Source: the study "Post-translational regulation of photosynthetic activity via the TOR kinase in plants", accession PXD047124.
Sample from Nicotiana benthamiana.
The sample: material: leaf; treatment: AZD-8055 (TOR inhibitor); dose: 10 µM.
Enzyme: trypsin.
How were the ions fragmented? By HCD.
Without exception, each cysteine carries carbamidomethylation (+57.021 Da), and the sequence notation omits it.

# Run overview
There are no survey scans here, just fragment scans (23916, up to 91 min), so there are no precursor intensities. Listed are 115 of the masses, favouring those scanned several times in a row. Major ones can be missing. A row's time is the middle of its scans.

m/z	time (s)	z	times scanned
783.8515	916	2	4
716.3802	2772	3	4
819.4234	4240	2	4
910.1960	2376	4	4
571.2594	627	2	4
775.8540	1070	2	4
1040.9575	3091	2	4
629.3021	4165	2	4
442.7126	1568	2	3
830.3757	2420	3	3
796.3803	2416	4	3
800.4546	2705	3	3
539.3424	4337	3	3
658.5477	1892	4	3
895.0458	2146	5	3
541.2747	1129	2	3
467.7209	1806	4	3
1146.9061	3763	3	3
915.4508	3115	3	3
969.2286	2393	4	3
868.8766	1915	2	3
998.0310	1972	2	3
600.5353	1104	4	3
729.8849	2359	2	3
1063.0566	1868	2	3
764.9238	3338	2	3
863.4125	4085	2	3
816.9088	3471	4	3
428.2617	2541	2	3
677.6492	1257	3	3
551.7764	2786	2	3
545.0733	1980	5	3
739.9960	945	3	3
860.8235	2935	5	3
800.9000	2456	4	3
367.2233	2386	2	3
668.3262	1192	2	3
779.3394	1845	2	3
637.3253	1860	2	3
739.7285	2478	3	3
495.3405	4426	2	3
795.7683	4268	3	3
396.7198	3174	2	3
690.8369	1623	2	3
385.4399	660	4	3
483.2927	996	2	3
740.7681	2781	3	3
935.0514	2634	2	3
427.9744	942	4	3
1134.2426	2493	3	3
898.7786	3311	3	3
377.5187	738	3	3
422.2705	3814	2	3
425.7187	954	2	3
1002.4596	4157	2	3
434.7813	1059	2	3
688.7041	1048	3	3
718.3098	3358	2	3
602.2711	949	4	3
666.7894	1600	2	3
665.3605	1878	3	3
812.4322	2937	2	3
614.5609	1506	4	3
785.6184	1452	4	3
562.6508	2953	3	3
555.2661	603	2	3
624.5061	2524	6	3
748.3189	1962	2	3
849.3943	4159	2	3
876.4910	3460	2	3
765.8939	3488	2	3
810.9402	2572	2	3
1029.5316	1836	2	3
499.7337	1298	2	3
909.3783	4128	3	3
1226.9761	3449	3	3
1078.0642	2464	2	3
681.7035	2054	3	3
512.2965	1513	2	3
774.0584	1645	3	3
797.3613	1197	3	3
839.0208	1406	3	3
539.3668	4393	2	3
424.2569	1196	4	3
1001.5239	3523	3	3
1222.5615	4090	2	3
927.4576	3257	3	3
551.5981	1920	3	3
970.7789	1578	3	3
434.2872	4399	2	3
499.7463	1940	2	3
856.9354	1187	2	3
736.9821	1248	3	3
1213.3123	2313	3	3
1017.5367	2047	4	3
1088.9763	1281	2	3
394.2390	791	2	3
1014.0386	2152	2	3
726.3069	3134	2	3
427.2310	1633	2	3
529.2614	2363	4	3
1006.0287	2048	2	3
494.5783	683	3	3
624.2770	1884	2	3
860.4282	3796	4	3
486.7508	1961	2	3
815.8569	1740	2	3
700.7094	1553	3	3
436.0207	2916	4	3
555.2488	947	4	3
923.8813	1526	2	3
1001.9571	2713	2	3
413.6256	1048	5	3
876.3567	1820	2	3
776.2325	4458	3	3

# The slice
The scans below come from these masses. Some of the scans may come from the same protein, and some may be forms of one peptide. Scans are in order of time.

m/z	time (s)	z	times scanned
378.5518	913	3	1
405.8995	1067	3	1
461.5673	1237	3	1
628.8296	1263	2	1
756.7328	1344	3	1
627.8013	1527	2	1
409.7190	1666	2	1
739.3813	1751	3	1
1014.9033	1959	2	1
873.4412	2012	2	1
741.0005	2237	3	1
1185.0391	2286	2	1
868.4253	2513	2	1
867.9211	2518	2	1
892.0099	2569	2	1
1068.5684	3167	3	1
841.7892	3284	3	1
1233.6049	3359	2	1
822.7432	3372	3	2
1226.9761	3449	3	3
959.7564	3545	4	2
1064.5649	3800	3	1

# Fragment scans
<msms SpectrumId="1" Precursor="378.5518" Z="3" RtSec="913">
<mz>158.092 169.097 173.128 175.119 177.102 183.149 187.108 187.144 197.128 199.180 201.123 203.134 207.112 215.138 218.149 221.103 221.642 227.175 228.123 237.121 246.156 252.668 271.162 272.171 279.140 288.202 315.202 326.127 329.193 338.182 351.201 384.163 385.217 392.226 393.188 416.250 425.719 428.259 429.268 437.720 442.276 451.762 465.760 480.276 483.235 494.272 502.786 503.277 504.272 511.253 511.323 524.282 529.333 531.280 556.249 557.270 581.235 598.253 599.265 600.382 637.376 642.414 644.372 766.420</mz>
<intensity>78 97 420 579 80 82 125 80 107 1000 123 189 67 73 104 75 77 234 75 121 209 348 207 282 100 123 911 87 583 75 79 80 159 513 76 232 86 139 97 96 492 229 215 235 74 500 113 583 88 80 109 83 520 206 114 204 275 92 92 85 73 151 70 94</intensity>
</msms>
Candidate: RLDRIEFGK (prob. 80%); something else (prob. 20%)
Ion assignments: 187.108 -> y2-NH3, 271.162 -> b4²⁺, 351.201 -> y3, 385.217 -> b3, 392.226 -> b6²⁺, 465.760 -> b7²⁺, 494.272 -> b8²⁺, 637.376 -> b5-NH3, 766.420 -> b6-NH3

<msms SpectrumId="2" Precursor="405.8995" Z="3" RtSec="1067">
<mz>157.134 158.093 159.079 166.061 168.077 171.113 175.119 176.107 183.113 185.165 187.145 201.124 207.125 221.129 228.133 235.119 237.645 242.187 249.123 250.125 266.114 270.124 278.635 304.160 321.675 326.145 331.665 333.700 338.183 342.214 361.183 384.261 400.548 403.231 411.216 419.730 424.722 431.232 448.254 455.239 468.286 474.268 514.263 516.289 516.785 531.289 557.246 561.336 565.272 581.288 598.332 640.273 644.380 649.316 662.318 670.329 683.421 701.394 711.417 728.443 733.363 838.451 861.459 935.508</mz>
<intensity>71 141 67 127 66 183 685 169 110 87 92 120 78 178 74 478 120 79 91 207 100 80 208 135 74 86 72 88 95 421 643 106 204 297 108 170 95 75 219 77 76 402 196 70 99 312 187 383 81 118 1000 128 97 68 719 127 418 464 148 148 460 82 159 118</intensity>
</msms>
Candidate: VAAIKAPGFGER (prob. 70%); VAALKAPGFGER (prob. 30%)
These differ only by I and L, which have the same mass.
Ion assignments under the best match: 158.093 -> y1-NH3, 171.113 -> b2, 175.119 -> y1, 304.160 -> y2, 331.665 -> y6²⁺, 361.183 -> y3, 384.261 -> int. AAIK, 431.232 -> y8²⁺, 448.254 -> b10-NH3²⁺, 565.272 -> y5, 662.318 -> y6, 733.363 -> y7, 861.459 -> y8

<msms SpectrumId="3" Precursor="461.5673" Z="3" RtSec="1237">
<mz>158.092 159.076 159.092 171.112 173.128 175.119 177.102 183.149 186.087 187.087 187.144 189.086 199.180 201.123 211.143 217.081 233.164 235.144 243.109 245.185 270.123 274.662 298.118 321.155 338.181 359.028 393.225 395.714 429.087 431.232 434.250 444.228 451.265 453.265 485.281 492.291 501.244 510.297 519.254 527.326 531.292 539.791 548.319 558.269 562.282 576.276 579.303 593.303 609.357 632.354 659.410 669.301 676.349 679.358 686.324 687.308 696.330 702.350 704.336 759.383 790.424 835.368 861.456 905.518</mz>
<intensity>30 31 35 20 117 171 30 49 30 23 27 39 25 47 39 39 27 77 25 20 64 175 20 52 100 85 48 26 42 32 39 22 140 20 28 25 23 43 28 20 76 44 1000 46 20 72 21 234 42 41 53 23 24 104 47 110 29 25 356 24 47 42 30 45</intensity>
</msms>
Candidate: KGFEGGQMPLYR (prob. 99%)
Ion assignments: 158.092 -> y1-NH3, 175.119 -> y1, 183.149 -> int. PL-CO, 186.087 -> int. GQ, 211.143 -> int. PL, 243.109 -> int. GGQ, 274.662 -> y4²⁺, 321.155 -> y2-NH3, 338.181 -> y2, 444.228 -> b4-H2O, 451.265 -> y3, 501.244 -> b5-H2O, 519.254 -> b5, 531.292 -> y4-NH3, 548.319 -> y4, 558.269 -> b6-H2O, 576.276 -> b6, 679.358 -> y5, 686.324 -> b7-H2O, 687.308 -> b7-NH3, 704.336 -> b7, 835.368 -> b8

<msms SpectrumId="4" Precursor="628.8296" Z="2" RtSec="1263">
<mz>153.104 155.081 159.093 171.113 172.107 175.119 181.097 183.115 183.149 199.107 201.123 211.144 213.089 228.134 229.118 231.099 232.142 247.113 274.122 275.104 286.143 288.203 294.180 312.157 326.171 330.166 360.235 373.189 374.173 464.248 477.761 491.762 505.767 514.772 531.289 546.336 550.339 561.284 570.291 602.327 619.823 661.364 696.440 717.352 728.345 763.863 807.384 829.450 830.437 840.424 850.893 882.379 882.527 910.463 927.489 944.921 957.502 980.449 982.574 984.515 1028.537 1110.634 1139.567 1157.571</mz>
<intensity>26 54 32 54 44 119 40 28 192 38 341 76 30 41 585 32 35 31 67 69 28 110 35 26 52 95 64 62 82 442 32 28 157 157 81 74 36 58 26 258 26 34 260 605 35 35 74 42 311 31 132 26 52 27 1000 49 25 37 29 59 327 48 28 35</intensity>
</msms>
Candidate: VETPIDANEIR (prob. 99%)
Ion assignments: 171.113 -> int. TP-CO, 175.119 -> y1, 181.097 -> int. TP-H2O, 183.149 -> int. PI-CO, 199.107 -> int. TP, 201.123 -> a2, 211.144 -> int. PI, 213.089 -> int. ET-H2O, 229.118 -> b2, 231.099 -> int. ET, 288.203 -> y2, 312.157 -> b3-H2O, 326.171 -> int. PID, 330.166 -> b3, 464.248 -> y8²⁺, 505.767 -> y9-H2O²⁺, 514.772 -> y9²⁺, 531.289 -> y4, 570.291 -> y10-H2O²⁺, 602.327 -> y5, 619.823 -> p-H2O²⁺, 717.352 -> y6, 830.437 -> y7, 910.463 -> y8-NH3, 927.489 -> y8, 1028.537 -> y9, 1139.567 -> y10-H2O, 1157.571 -> y10

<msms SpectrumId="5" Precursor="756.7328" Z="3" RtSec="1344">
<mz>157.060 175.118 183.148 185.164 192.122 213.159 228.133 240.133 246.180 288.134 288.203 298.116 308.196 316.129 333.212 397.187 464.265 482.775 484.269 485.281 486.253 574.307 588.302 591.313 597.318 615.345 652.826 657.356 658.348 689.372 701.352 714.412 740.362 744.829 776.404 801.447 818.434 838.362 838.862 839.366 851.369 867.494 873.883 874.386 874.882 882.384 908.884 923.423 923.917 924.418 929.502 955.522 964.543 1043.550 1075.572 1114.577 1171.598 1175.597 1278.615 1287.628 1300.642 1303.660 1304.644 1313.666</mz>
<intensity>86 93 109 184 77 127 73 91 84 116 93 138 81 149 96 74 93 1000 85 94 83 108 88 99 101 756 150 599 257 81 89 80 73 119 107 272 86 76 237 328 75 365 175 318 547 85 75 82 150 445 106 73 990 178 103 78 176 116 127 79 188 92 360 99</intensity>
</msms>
Candidate: KELDKNNIGYQ(deam)PPIPADQVK (prob. 90%)
Ion assignments: 240.133 -> b2-H2O, 246.180 -> y2, 308.196 -> int. PPI, 482.775 -> y9²⁺, 486.253 -> b4, 588.302 -> b10²⁺, 591.313 -> int. PPIPAD, 597.318 -> b5-NH3, 652.826 -> b11²⁺, 657.356 -> y6, 701.352 -> b12²⁺, 867.494 -> y8, 955.522 -> b8, 964.543 -> y9, 1075.572 -> y10-H2O, 1175.597 -> b10, 1287.628 -> b11-NH3, 1304.644 -> b11, 1313.666 -> y12

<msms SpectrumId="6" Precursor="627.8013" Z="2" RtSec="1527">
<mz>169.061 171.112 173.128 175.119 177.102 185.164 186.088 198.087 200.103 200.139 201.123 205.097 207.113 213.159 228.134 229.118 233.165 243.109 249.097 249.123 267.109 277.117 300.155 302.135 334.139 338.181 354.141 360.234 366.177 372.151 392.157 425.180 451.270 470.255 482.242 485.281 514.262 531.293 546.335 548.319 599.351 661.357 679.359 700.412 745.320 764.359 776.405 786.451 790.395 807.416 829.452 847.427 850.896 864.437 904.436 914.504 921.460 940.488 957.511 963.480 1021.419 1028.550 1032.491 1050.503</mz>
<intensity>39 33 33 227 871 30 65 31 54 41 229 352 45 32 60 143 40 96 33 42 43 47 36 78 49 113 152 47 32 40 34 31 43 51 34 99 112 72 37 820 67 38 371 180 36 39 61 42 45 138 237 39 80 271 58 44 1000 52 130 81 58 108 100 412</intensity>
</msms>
Relative to scan 3, the neutral mass is about 128.09 Da lighter. Shared peaks include scan 3's y1, y2, y3, y4 and y5.
Candidate: GFEGGQMPLYR (prob. 99%)
Ion assignments: 175.119 -> y1, 177.102 -> a2, 186.088 -> int. GQ, 205.097 -> b2, 243.109 -> int. GGQ, 249.123 -> int. FE-CO, 277.117 -> int. FE, 334.139 -> b3, 338.181 -> y2, 372.151 -> int. EGGQ, 451.270 -> y3, 531.293 -> y4-NH3, 548.319 -> y4, 679.359 -> y5, 790.395 -> y6-NH3, 807.416 -> y6, 864.437 -> y7, 904.436 -> y8-NH3, 921.460 -> y8, 1032.491 -> y9-H2O, 1050.503 -> y9

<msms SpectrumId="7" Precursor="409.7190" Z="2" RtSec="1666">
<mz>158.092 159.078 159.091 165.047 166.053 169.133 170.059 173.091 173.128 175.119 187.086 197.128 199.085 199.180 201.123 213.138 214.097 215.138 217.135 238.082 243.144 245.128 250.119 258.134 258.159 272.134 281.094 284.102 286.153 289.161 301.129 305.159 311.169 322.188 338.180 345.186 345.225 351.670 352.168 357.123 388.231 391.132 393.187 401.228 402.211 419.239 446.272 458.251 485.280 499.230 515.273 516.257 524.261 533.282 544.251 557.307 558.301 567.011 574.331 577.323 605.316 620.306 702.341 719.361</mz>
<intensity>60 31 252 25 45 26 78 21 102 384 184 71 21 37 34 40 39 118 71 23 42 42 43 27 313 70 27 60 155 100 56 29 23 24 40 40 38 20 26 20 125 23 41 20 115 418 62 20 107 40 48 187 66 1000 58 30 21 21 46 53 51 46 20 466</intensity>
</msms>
Candidate: no reliable match

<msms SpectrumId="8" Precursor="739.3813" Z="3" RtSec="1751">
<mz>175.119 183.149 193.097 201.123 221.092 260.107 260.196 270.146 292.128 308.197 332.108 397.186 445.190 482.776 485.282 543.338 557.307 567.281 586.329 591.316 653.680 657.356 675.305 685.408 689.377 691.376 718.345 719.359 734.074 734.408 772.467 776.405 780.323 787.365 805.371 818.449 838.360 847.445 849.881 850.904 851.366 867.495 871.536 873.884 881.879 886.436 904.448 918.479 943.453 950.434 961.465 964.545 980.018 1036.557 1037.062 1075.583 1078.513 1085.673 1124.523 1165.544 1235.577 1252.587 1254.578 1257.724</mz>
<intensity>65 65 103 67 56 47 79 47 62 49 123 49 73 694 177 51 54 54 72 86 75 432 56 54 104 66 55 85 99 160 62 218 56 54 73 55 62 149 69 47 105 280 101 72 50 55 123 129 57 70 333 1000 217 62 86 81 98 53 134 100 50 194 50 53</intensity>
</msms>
Candidate: KELDMTSVGYQPPLPADQVK (prob. 90%)
Ion assignments: 193.097 -> int. GY-CO, 221.092 -> int. GY, 292.128 -> int. YQ, 308.197 -> int. PPL, 482.776 -> y9²⁺, 591.316 -> int. PPLPAD, 657.356 -> y6, 718.345 -> b6, 787.365 -> b7-H2O, 805.371 -> b7, 867.495 -> y8, 886.436 -> b8-H2O, 904.448 -> b8, 943.453 -> b9-H2O, 961.465 -> b9, 964.545 -> y9, 1075.583 -> y10-NH3, 1124.523 -> b10, 1235.577 -> b11-NH3, 1252.587 -> b11

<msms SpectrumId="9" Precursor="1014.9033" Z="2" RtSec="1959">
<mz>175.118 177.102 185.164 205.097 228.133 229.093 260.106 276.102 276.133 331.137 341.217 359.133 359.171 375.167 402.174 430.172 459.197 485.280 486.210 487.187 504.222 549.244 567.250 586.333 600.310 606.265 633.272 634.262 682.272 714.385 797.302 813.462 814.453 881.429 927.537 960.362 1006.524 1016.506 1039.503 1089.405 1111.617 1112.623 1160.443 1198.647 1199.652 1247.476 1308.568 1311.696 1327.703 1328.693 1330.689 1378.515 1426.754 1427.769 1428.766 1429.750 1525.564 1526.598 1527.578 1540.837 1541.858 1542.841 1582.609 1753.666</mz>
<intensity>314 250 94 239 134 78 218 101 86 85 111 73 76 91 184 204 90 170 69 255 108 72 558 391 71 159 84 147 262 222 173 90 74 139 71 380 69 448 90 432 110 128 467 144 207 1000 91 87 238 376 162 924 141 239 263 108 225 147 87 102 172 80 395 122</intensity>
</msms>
Candidate: GFAGNGFMSAEYDDGGYDR (prob. 99%)
Ion assignments: 175.118 -> y1, 177.102 -> a2, 205.097 -> b2, 229.093 -> int. GNG, 276.133 -> b3, 430.172 -> b5-NH3, 486.210 -> b6-H2O, 487.187 -> b6-NH3, 504.222 -> b6, 549.244 -> y5-H2O, 567.250 -> y5, 633.272 -> b7-H2O, 634.262 -> b7-NH3, 682.272 -> y6, 797.302 -> y7, 960.362 -> y8, 1089.405 -> y9, 1160.443 -> y10, 1247.476 -> y11, 1378.515 -> y12, 1582.609 -> y14, 1753.666 -> y16

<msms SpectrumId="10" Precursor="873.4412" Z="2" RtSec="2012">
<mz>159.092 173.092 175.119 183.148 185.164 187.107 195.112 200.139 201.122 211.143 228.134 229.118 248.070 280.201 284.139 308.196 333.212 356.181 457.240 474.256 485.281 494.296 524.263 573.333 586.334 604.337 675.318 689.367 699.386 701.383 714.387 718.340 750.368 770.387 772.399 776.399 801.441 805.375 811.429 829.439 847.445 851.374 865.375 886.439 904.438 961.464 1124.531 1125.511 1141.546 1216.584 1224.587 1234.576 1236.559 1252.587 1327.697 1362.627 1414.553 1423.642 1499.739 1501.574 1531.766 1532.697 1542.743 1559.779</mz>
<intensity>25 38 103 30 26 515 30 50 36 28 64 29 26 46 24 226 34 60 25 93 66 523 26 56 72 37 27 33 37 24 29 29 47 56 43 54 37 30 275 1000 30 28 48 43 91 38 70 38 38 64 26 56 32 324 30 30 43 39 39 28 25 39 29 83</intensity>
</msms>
Relative to scan 8, the neutral mass is about 470.25 Da lighter. Shared peaks include that scan's b6, b7, b8, b9, b10 and b11. Moved by the same mass: that scan's y6 to 187.107 (y2 here), y9 to 494.296 (y5 here).
Candidate: KELDMTSVGYQPPLPA (prob. 99%)
Ion assignments: 187.107 -> y2, 308.196 -> int. PPL, 494.296 -> y5, 675.318 -> b12²⁺, 718.340 -> b6, 805.375 -> b7, 886.439 -> b8-H2O, 904.438 -> b8, 961.464 -> b9, 1124.531 -> b10, 1224.587 -> a11, 1234.576 -> b11-H2O, 1252.587 -> b11, 1542.743 -> b14-NH3, 1559.779 -> b14

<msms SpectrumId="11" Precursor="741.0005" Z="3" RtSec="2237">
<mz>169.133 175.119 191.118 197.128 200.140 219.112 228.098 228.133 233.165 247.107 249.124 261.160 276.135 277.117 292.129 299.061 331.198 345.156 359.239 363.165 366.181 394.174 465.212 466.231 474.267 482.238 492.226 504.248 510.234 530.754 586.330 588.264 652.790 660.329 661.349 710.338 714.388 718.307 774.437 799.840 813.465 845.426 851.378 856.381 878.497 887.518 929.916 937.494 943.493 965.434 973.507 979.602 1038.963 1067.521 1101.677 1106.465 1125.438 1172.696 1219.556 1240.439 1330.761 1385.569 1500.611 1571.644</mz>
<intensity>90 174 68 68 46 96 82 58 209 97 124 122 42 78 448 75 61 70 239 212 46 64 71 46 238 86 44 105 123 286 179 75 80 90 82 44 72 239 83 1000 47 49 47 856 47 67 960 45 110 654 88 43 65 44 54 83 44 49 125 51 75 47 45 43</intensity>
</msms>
Candidate: SGFAFIYMEDERDADDAIR (prob. 99%)
Ion assignments: 175.119 -> y1, 191.118 -> int. FA-CO, 219.112 -> int. FA, 233.165 -> int. FI-CO, 261.160 -> int. FI, 276.135 -> int. GFA, 292.129 -> b3, 345.156 -> b4-H2O, 359.239 -> y3, 363.165 -> b4, 366.181 -> int. FAF, 466.231 -> y8²⁺, 474.267 -> y4, 482.238 -> a5, 492.226 -> b5-H2O, 510.234 -> b5, 530.754 -> y9²⁺, 588.264 -> y10²⁺, 652.790 -> y11²⁺, 660.329 -> y6, 718.307 -> y12²⁺, 799.840 -> y13²⁺, 856.381 -> y14²⁺, 929.916 -> y15²⁺, 965.434 -> y16²⁺, 1038.963 -> y17²⁺
Probably mixed in: FENTSEALSAATLLIDSKPSK (3+, m/z 741.39): 277.117 -> b2, 331.198 -> y3, 661.349 -> y6, 774.437 -> y7, 887.518 -> y8, 1330.761 -> y13

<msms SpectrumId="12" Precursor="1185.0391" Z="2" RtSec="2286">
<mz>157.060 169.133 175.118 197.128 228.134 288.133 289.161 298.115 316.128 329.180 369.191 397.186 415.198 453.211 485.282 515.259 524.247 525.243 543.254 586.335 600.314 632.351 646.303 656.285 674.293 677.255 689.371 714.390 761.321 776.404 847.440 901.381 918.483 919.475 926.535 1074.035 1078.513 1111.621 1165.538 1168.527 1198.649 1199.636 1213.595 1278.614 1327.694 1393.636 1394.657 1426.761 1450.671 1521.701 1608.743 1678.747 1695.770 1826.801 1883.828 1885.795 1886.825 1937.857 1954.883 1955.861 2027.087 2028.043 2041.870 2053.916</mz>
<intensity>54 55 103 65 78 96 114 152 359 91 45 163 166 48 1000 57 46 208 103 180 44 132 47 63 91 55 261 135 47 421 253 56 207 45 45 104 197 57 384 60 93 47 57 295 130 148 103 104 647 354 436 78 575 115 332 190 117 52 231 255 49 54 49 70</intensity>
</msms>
Candidate: unassigned

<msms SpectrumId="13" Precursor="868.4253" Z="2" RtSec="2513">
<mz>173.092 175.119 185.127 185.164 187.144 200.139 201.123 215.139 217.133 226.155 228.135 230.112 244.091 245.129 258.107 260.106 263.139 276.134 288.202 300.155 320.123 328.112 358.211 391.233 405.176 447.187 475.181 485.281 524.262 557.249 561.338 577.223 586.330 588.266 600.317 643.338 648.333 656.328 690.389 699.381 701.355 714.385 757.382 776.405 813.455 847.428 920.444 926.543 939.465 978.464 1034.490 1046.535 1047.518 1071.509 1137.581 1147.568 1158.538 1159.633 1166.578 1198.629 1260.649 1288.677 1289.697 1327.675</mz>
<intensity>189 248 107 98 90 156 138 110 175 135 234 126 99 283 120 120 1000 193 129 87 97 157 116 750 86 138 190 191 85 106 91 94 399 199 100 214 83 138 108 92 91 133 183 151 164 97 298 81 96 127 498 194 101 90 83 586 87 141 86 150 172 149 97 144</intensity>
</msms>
Candidate: DDPFLLNYNPEELR with an M+1 precursor (prob. 99%)
Ion assignments: 175.119 -> y1, 288.202 -> y2, 328.112 -> b3, 358.211 -> int. PFL, 447.187 -> a4, 475.181 -> b4, 588.266 -> b5, 643.338 -> y5, 701.355 -> b6, 757.382 -> y6, 920.444 -> y7, 978.464 -> b8, 1034.490 -> y8, 1147.568 -> y9, 1260.649 -> y10

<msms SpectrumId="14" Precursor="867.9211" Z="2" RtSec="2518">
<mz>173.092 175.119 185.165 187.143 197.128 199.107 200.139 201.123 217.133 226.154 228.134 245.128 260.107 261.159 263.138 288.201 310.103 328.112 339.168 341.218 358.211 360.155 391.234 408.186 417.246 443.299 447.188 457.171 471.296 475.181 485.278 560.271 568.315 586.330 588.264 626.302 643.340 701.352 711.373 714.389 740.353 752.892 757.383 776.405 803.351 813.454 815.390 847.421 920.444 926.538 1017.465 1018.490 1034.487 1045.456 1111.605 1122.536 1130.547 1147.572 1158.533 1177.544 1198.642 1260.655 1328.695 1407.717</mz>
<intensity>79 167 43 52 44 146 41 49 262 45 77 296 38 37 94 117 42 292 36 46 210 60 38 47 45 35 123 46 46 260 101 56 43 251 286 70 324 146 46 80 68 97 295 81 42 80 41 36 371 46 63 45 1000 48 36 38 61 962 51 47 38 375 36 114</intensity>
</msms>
Candidate: DDPFLLNYNPEELR (prob. 99%)
Ion assignments: 175.119 -> y1, 200.139 -> int. LN-CO, 217.133 -> int. PF-CO, 228.134 -> int. LN, 245.128 -> int. PF, 261.159 -> int. FL, 288.201 -> y2, 310.103 -> b3-H2O, 328.112 -> b3, 341.218 -> int. LLN, 358.211 -> int. PFL, 360.155 -> int. DPF, 417.246 -> y3, 447.188 -> a4, 457.171 -> b4-H2O, 471.296 -> int. PFLL, 475.181 -> b4, 560.271 -> a5, 588.264 -> b5, 643.340 -> y5, 701.352 -> b6, 740.353 -> y6-NH3, 752.892 -> y12²⁺, 757.383 -> y6, 815.390 -> b7, 920.444 -> y7, 1017.465 -> y8-NH3, 1034.487 -> y8, 1130.547 -> y9-NH3, 1147.572 -> y9, 1260.655 -> y10, 1407.717 -> y11

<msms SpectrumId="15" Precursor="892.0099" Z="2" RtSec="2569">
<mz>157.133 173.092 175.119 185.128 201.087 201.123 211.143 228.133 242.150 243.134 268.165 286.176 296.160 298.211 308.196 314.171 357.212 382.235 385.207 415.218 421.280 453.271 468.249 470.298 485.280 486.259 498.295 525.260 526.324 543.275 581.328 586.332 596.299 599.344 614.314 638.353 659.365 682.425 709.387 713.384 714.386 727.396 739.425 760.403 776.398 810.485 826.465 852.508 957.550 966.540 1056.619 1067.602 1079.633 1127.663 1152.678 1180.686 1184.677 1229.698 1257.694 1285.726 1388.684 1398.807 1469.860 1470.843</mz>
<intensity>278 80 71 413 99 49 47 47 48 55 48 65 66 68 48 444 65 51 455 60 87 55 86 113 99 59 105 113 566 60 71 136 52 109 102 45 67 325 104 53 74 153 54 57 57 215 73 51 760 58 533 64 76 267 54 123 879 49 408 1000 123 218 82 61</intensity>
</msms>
Candidate: ALEALTGAVFQRPPLIS (prob. 99%)
Ion assignments: 157.133 -> a2, 173.092 -> int. EA-CO, 185.128 -> b2, 201.087 -> int. EA, 201.123 -> y2-H2O, 211.143 -> int. PL, 228.133 -> int. GAV, 243.134 -> int. LE, 286.176 -> a3, 296.160 -> b3-H2O, 308.196 -> int. PPL, 314.171 -> b3, 357.212 -> a4, 385.207 -> b4, 415.218 -> int. EALT, 421.280 -> int. PPLI, 470.298 -> a5, 498.295 -> b5, 526.324 -> y5, 581.328 -> b6-H2O, 599.344 -> b6, 638.353 -> b7-H2O, 682.425 -> y6, 709.387 -> b8-H2O, 727.396 -> b8, 810.485 -> y7, 826.465 -> b9, 957.550 -> y8, 1056.619 -> y9, 1127.663 -> y10, 1184.677 -> y11, 1229.698 -> a12, 1257.694 -> b12, 1285.726 -> y12, 1398.807 -> y13, 1469.860 -> y14

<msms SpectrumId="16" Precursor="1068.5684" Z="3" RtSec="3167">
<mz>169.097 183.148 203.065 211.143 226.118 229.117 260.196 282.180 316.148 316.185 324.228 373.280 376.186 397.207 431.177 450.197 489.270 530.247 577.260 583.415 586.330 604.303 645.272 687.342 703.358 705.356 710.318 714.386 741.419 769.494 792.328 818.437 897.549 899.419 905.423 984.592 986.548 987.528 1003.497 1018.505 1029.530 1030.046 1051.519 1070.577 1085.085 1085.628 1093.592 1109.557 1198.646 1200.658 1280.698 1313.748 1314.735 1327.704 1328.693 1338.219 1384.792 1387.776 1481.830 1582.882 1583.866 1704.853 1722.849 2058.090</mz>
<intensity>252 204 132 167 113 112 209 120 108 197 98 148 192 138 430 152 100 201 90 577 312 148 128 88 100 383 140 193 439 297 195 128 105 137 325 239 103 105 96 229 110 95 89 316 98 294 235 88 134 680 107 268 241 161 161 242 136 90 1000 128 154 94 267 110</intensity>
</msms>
Candidate: SDLDVDFLIKPQSYTPAIDTSQWPILLK (prob. 99%)
Ion assignments: 169.097 -> int. PA, 183.148 -> int. PI-CO, 203.065 -> b2, 211.143 -> int. PI, 226.118 -> int. PQ, 229.117 -> int. DL, 260.196 -> y2, 282.180 -> int. PAI, 316.148 -> b3, 324.228 -> int. PIL, 373.280 -> y3, 376.186 -> int. DFL, 397.207 -> int. PAID, 431.177 -> b4, 489.270 -> int. DFLI, 530.247 -> b5, 577.260 -> int. PQSYT, 583.415 -> y5, 645.272 -> b6, 741.419 -> y13²⁺, 769.494 -> y6, 792.328 -> b7, 897.549 -> y7, 905.423 -> b8, 984.592 -> y8, 1018.505 -> b9, 1029.530 -> y18²⁺, 1051.519 -> b19-NH3²⁺, 1085.085 -> y19-NH3²⁺, 1085.628 -> y9, 1093.592 -> y19²⁺, 1200.658 -> y10, 1313.748 -> y11, 1384.792 -> y12, 1481.830 -> y13, 1582.882 -> y14, 1704.853 -> b15-H2O, 1722.849 -> b15, 2058.090 -> y18

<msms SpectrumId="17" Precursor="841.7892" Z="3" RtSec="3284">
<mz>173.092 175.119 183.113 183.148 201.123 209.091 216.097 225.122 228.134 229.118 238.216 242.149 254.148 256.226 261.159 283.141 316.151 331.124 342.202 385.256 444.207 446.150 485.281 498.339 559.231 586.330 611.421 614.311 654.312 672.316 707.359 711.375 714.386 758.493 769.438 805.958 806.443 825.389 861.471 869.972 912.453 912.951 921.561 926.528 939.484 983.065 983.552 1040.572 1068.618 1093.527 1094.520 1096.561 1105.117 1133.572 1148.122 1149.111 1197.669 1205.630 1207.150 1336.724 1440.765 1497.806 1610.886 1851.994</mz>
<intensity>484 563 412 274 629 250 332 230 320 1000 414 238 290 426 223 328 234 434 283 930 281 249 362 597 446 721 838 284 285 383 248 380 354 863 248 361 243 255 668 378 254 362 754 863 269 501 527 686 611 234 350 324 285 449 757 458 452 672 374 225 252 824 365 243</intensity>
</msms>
Candidate: LDSQDLLQIGDKEFYFLLPIR (prob. 99%)
Ion assignments: 175.119 -> y1, 201.123 -> a2, 216.097 -> int. SQ, 229.118 -> b2, 242.149 -> int. LQ, 261.159 -> int. FL, 316.151 -> b3, 331.124 -> int. DSQ, 342.202 -> int. DLL, 385.256 -> y3, 444.207 -> b4, 446.150 -> int. DSQD, 498.339 -> y4, 559.231 -> b5, 611.421 -> y5, 654.312 -> b6-H2O, 672.316 -> b6, 758.493 -> y6, 805.958 -> y13²⁺, 861.471 -> y14-NH3²⁺, 869.972 -> y14²⁺, 921.561 -> y7, 926.528 -> y15²⁺, 983.065 -> y16²⁺, 1040.572 -> y17²⁺, 1068.618 -> y8, 1148.122 -> y19²⁺, 1197.669 -> y9, 1205.630 -> y20²⁺, 1440.765 -> y11, 1497.806 -> y12, 1610.886 -> y13

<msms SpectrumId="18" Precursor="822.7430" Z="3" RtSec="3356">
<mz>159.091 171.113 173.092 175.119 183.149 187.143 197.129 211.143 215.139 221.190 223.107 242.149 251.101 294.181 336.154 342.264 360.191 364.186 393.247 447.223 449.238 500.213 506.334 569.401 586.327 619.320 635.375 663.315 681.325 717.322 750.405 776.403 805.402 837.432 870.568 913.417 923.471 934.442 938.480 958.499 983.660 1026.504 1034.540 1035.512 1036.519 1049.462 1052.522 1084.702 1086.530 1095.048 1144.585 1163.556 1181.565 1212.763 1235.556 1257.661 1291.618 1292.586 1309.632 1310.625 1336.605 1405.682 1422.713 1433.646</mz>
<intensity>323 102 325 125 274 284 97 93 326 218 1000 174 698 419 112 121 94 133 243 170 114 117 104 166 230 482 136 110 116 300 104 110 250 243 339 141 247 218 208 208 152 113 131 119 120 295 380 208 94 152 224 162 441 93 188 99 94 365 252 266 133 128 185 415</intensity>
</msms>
Candidate: SYITYAMTLLQENTSDEIVFK (prob. 99%)
Ion assignments: 187.143 -> int. IT-CO, 197.129 -> y3²⁺, 215.139 -> int. IT, 223.107 -> a2, 242.149 -> int. LQ, 251.101 -> b2, 294.181 -> y2, 336.154 -> int. TYA, 364.186 -> b3, 393.247 -> y3, 447.223 -> b4-H2O, 449.238 -> int. ITYA, 506.334 -> y4, 635.375 -> y5, 681.325 -> b6-H2O, 750.405 -> y6, 837.432 -> y7, 913.417 -> b8-H2O, 938.480 -> y8, 1026.504 -> b9-H2O, 1052.522 -> y9, 1163.556 -> y10-H2O, 1181.565 -> y10, 1291.618 -> y11-H2O, 1292.586 -> y11-NH3, 1309.632 -> y11, 1310.625 -> y11 M+1, 1405.682 -> y12-NH3, 1422.713 -> y12

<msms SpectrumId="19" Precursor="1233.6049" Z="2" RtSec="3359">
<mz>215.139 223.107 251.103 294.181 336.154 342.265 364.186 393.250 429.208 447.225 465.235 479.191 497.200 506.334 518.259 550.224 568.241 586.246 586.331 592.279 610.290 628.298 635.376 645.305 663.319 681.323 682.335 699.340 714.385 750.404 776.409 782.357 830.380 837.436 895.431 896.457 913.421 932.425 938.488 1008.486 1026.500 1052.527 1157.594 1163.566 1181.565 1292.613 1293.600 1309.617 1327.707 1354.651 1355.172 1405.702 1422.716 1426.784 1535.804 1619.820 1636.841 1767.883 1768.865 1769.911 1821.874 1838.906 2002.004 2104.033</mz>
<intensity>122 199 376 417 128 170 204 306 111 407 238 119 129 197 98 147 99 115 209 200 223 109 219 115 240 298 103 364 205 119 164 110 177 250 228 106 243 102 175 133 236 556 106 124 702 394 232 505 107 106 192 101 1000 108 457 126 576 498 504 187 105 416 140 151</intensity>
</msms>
Same neutral mass as scan 18, in a different charge state and at about the same time. The peaks in common include scan 18's y5, y6, y7, y8, y9, y10, y11 and y12.
Candidate: SYITYAMTLLQENTSDEIVFK (prob. 99%)
Ion assignments: 215.139 -> int. IT, 223.107 -> a2, 251.103 -> b2, 294.181 -> y2, 336.154 -> int. TYA, 364.186 -> b3, 393.250 -> y3, 447.225 -> b4-H2O, 465.235 -> b4, 506.334 -> y4, 610.290 -> b5-H2O, 628.298 -> b5, 635.376 -> y5, 681.323 -> b6-H2O, 699.340 -> b6, 750.404 -> y6, 830.380 -> b7, 837.436 -> y7, 913.421 -> b8-H2O, 938.488 -> y8, 1026.500 -> b9-H2O, 1052.527 -> y9, 1157.594 -> b10, 1163.566 -> y10-H2O, 1181.565 -> y10, 1292.613 -> y11-NH3, 1309.617 -> y11, 1405.702 -> y12-NH3, 1422.716 -> y12, 1535.804 -> y13, 1619.820 -> y14-NH3, 1636.841 -> y14, 1767.883 -> y15, 1821.874 -> y16-NH3, 1838.906 -> y16, 2002.004 -> y17

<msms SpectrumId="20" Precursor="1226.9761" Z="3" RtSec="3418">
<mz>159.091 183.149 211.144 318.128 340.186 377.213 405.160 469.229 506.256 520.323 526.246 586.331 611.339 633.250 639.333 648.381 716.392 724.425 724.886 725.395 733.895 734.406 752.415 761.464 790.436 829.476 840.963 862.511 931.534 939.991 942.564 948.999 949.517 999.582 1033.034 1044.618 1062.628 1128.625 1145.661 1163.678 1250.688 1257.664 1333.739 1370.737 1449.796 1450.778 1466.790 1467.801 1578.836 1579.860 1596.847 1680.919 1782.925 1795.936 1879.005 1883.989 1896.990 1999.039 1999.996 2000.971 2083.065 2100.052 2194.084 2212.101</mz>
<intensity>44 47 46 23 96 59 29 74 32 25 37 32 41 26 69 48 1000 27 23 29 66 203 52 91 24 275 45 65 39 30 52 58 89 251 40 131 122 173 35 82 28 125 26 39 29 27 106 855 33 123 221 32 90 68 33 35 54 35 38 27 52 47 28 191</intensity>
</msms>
Candidate: IVGLHQITSITSTDITDTWEPLEEGLLPLETTR (prob. 99%)
Ion assignments: 159.091 -> imm W, 183.149 -> int. PL-CO, 211.144 -> int. PL, 318.128 -> int. TDT, 340.186 -> int. EPL, 377.213 -> y3, 405.160 -> int. TSTD, 469.229 -> int. EPLE, 506.256 -> y4, 520.323 -> b5, 526.246 -> int. PLEEG, 639.333 -> int. PLEEGL, 648.381 -> b6, 716.392 -> y6, 724.886 -> b14-H2O²⁺, 733.895 -> b14²⁺, 734.406 -> y13²⁺, 761.464 -> b7, 790.436 -> b15²⁺, 829.476 -> y7, 840.963 -> b16²⁺, 862.511 -> b8, 931.534 -> b9-H2O, 939.991 -> b18-H2O²⁺, 942.564 -> y8, 948.999 -> b18²⁺, 999.582 -> y9, 1033.034 -> b19-H2O²⁺, 1044.618 -> b10-H2O, 1062.628 -> b10, 1128.625 -> y10, 1145.661 -> b11-H2O, 1163.678 -> b11, 1257.664 -> y11, 1333.739 -> b13-H2O, 1370.737 -> y12, 1449.796 -> y13-H2O, 1450.778 -> y13-NH3, 1466.790 -> b14, 1467.801 -> y13, 1578.836 -> y14-H2O, 1579.860 -> b15, 1596.847 -> y14, 1680.919 -> b16, 1782.925 -> y15, 1795.936 -> b17, 1883.989 -> y16, 1896.990 -> b18, 2083.065 -> b19, 2100.052 -> y18, 2194.084 -> b20-H2O, 2212.101 -> b20

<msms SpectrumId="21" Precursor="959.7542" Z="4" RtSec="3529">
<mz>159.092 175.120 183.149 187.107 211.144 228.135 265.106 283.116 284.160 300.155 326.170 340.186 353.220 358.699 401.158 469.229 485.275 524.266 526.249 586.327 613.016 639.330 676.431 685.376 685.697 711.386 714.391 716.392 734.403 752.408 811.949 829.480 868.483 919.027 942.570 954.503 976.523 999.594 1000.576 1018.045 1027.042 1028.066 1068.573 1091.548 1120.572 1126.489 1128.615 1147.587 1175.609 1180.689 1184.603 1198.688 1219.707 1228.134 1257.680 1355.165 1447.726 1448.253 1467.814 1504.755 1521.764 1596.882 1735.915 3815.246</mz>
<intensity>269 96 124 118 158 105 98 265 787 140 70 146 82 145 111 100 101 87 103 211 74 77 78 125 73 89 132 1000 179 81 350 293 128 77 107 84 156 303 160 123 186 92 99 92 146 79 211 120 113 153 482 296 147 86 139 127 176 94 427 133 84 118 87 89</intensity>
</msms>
Candidate: RIVGLHQITSITSTDITDTWEPLEEGLLPLETTR with an M+1 precursor (prob. 80%); something else (prob. 20%)
Ion assignments: 159.092 -> imm W, 175.120 -> y1, 183.149 -> int. PL-CO, 211.144 -> int. PL, 300.155 -> int. EGL, 340.186 -> int. EPL, 358.699 -> y6²⁺, 469.229 -> int. EPLE, 526.249 -> int. PLEEG, 613.016 -> b17³⁺, 676.431 -> b6, 716.392 -> y6, 734.403 -> y13²⁺, 811.949 -> b15²⁺, 829.480 -> y7, 868.483 -> b16²⁺, 919.027 -> b17²⁺, 942.570 -> y8, 976.523 -> b18²⁺, 999.594 -> y9, 1018.045 -> b19-H2O²⁺, 1027.042 -> b19²⁺, 1128.615 -> y10, 1175.609 -> b21-H2O²⁺, 1184.603 -> b21²⁺, 1257.680 -> y11, 1467.814 -> y13

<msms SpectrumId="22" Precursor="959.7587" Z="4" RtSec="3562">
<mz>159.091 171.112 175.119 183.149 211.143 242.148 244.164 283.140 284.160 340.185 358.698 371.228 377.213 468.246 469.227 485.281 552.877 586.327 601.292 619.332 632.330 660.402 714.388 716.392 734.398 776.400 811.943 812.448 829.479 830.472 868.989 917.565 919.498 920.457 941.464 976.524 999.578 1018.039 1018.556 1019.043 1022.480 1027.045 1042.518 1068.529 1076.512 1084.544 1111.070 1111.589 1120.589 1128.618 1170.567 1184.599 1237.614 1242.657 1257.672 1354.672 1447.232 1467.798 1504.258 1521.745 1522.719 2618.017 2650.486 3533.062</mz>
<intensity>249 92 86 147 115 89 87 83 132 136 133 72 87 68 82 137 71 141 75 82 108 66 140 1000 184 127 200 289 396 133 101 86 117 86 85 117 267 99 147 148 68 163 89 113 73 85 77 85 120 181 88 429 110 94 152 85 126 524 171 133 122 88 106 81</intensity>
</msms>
Candidate: RIVGLHQITSITSTDITDTWEPLEEGLLPLETTR with an M+1 precursor (prob. 90%)
Ion assignments: 159.091 -> imm W, 171.112 -> int. GL, 175.119 -> y1, 183.149 -> int. PL-CO, 211.143 -> int. PL, 242.148 -> int. QI, 340.185 -> int. EPL, 358.698 -> y6²⁺, 377.213 -> y3, 469.227 -> int. EPLE, 619.332 -> y5, 716.392 -> y6, 734.398 -> y13²⁺, 811.943 -> b15²⁺, 812.448 -> y7-NH3, 829.479 -> y7, 917.565 -> b8, 976.524 -> b18²⁺, 999.578 -> y9, 1018.039 -> b19-H2O²⁺, 1027.045 -> b19²⁺, 1111.070 -> b20-H2O²⁺, 1111.589 -> y10-NH3, 1128.618 -> y10, 1184.599 -> b21²⁺, 1257.672 -> y11, 1447.232 -> b26²⁺, 1467.798 -> y13

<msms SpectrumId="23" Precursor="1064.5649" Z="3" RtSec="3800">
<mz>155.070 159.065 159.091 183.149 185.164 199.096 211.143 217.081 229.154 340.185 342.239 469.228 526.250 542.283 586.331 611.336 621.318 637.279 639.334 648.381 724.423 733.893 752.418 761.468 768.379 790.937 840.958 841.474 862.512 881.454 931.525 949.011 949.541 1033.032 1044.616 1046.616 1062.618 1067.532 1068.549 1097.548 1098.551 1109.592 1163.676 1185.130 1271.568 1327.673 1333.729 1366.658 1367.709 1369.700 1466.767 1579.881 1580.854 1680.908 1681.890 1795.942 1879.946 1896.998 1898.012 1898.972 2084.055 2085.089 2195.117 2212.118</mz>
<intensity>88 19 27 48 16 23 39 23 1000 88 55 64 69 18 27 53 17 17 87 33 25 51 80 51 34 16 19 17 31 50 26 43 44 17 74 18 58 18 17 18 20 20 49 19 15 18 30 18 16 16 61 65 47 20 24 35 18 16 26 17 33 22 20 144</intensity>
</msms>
Compared with scan 20, the neutral mass is about 487.23 Da lighter. The peaks in common include scan 20's b14²⁺, b15, b16, b16²⁺, b17, b18, b18²⁺ and b20. Moved by the same mass: that scan's y6 to 229.154 (y2 here), y7 to 342.239 (y3 here), y14 to 1109.592 (y10 here).
Candidate: IVGLHQITSITSTDITDTWEPLEEGLLPL (prob. 99%)
Ion assignments: 159.091 -> imm W, 185.164 -> a2, 211.143 -> y2-H2O, 217.081 -> int. TD, 229.154 -> y2, 340.185 -> int. EPL, 342.239 -> y3, 469.228 -> int. EPLE, 526.250 -> int. PLEEG, 639.334 -> int. PLEEGL, 648.381 -> b6, 733.893 -> b14²⁺, 752.418 -> y7-H2O, 761.468 -> b7, 840.958 -> b16²⁺, 862.512 -> b8, 931.525 -> b9-H2O, 949.011 -> b18²⁺, 949.541 -> b9, 1033.032 -> b19-H2O²⁺, 1044.616 -> b10-H2O, 1062.618 -> b10, 1097.548 -> b20-H2O²⁺, 1109.592 -> y10, 1163.676 -> b11, 1333.729 -> b13-H2O, 1466.767 -> b14, 1579.881 -> b15, 1680.908 -> b16, 1795.942 -> b17, 1879.946 -> b18-NH3, 1896.998 -> b18, 1898.012 -> b18 M+1, 2195.117 -> b20-NH3, 2212.118 -> b20

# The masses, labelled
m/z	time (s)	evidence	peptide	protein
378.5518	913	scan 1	RLDRIEFGK (uncertain)	Serine/arginine-rich splicing factor RS41-like isoform X1 (A0A1U7V8P4), if the peptide is right
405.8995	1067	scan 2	VAAIKAPGFGER (I or L uncertain)	RuBisCO large subunit-binding protein subunit alpha (A0A1U7YDA0)
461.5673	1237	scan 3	KGFEGGQMPLYR	50S ribosomal protein L15, chloroplastic (A0A1U7YWT3)
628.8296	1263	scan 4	VETPIDANEIR	a variant or close relative of Ribonuclease P protein subunit p25-like protein isoform X1 (A0A1U7YQU3)
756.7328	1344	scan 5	KELDKNNIGYQ(deam)PPIPADQVK	a variant or close relative of Ribonuclease P protein subunit p25-like protein isoform X1 (A0A1U7YQU3)
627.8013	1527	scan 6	GFEGGQMPLYR	50S ribosomal protein L15, chloroplastic (A0A1U7YWT3)
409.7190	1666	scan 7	unknown	-
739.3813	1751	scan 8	KELDMTSVGYQPPLPADQVK	Ribonuclease P protein subunit p25-like protein isoform X1 (A0A1U7YQU3)
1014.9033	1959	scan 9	GFAGNGFMSAEYDDGGYDR	Ribonuclease P protein subunit p25-like protein isoform X1 (A0A1U7YQU3)
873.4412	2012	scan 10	KELDMTSVGYQPPLPA	Ribonuclease P protein subunit p25-like protein isoform X1 (A0A1U7YQU3)
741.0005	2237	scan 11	SGFAFIYMEDERDADDAIR	Serine/arginine-rich splicing factor RS41-like isoform X1 (A0A1U7V8P4)
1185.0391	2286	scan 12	unknown	-
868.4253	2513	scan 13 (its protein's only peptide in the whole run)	DDPFLLNYNPEELR with an M+1 precursor	Uncharacterized protein LOC104234545 (A0A1U7X2P6) (rests on one peptide)
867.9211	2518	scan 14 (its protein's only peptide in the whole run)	DDPFLLNYNPEELR	Uncharacterized protein LOC104234545 (A0A1U7X2P6) (rests on one peptide)
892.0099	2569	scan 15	ALEALTGAVFQRPPLIS	H/ACA ribonucleoprotein complex subunit 4-like (A0A1S4C2X0)
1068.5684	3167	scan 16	SDLDVDFLIKPQSYTPAIDTSQWPILLK	H/ACA ribonucleoprotein complex subunit 4-like (A0A1S4C2X0)
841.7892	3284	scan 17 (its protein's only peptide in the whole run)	LDSQDLLQIGDKEFYFLLPIR	Uncharacterized protein LOC104221117 (A0A1U7VR81) (rests on one peptide)
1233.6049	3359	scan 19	SYITYAMTLLQENTSDEIVFK	a variant or close relative of Ribonuclease P protein subunit p25-like protein isoform X1 (A0A1U7YQU3)
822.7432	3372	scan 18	SYITYAMTLLQENTSDEIVFK	a variant or close relative of Ribonuclease P protein subunit p25-like protein isoform X1 (A0A1U7YQU3)
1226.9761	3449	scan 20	IVGLHQITSITSTDITDTWEPLEEGLLPLETTR	Ribonuclease P protein subunit p25-like protein isoform X1 (A0A1U7YQU3)
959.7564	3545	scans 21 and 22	RIVGLHQITSITSTDITDTWEPLEEGLLPLETTR with an M+1 precursor	Ribonuclease P protein subunit p25-like protein isoform X1 (A0A1U7YQU3)
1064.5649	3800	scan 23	IVGLHQITSITSTDITDTWEPLEEGLLPL	Ribonuclease P protein subunit p25-like protein isoform X1 (A0A1U7YQU3)

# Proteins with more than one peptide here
- Scans 3 and 6: 2 peptides of 50S ribosomal protein L15, chloroplastic (LOC104248610, A0A1U7YWT3, Nicotiana sylvestris). These scans cover residues 120-131 of its 267 residues.
- Scans 4, 5, 8, 9, 10, 18, 19, 20, 22 and 23: 9 peptides of Ribonuclease P protein subunit p25-like protein isoform X1 (LOC104247320, A0A1U7YQU3, Nicotiana sylvestris) or of its close relatives. Scan 21 may belong here too.
- Scans 15 and 16: 2 peptides of H/ACA ribonucleoprotein complex subunit 4-like (LOC107814582, A0A1S4C2X0, Nicotiana tabacum). These scans cover residues 36-63 and 178-194 of its 601 residues.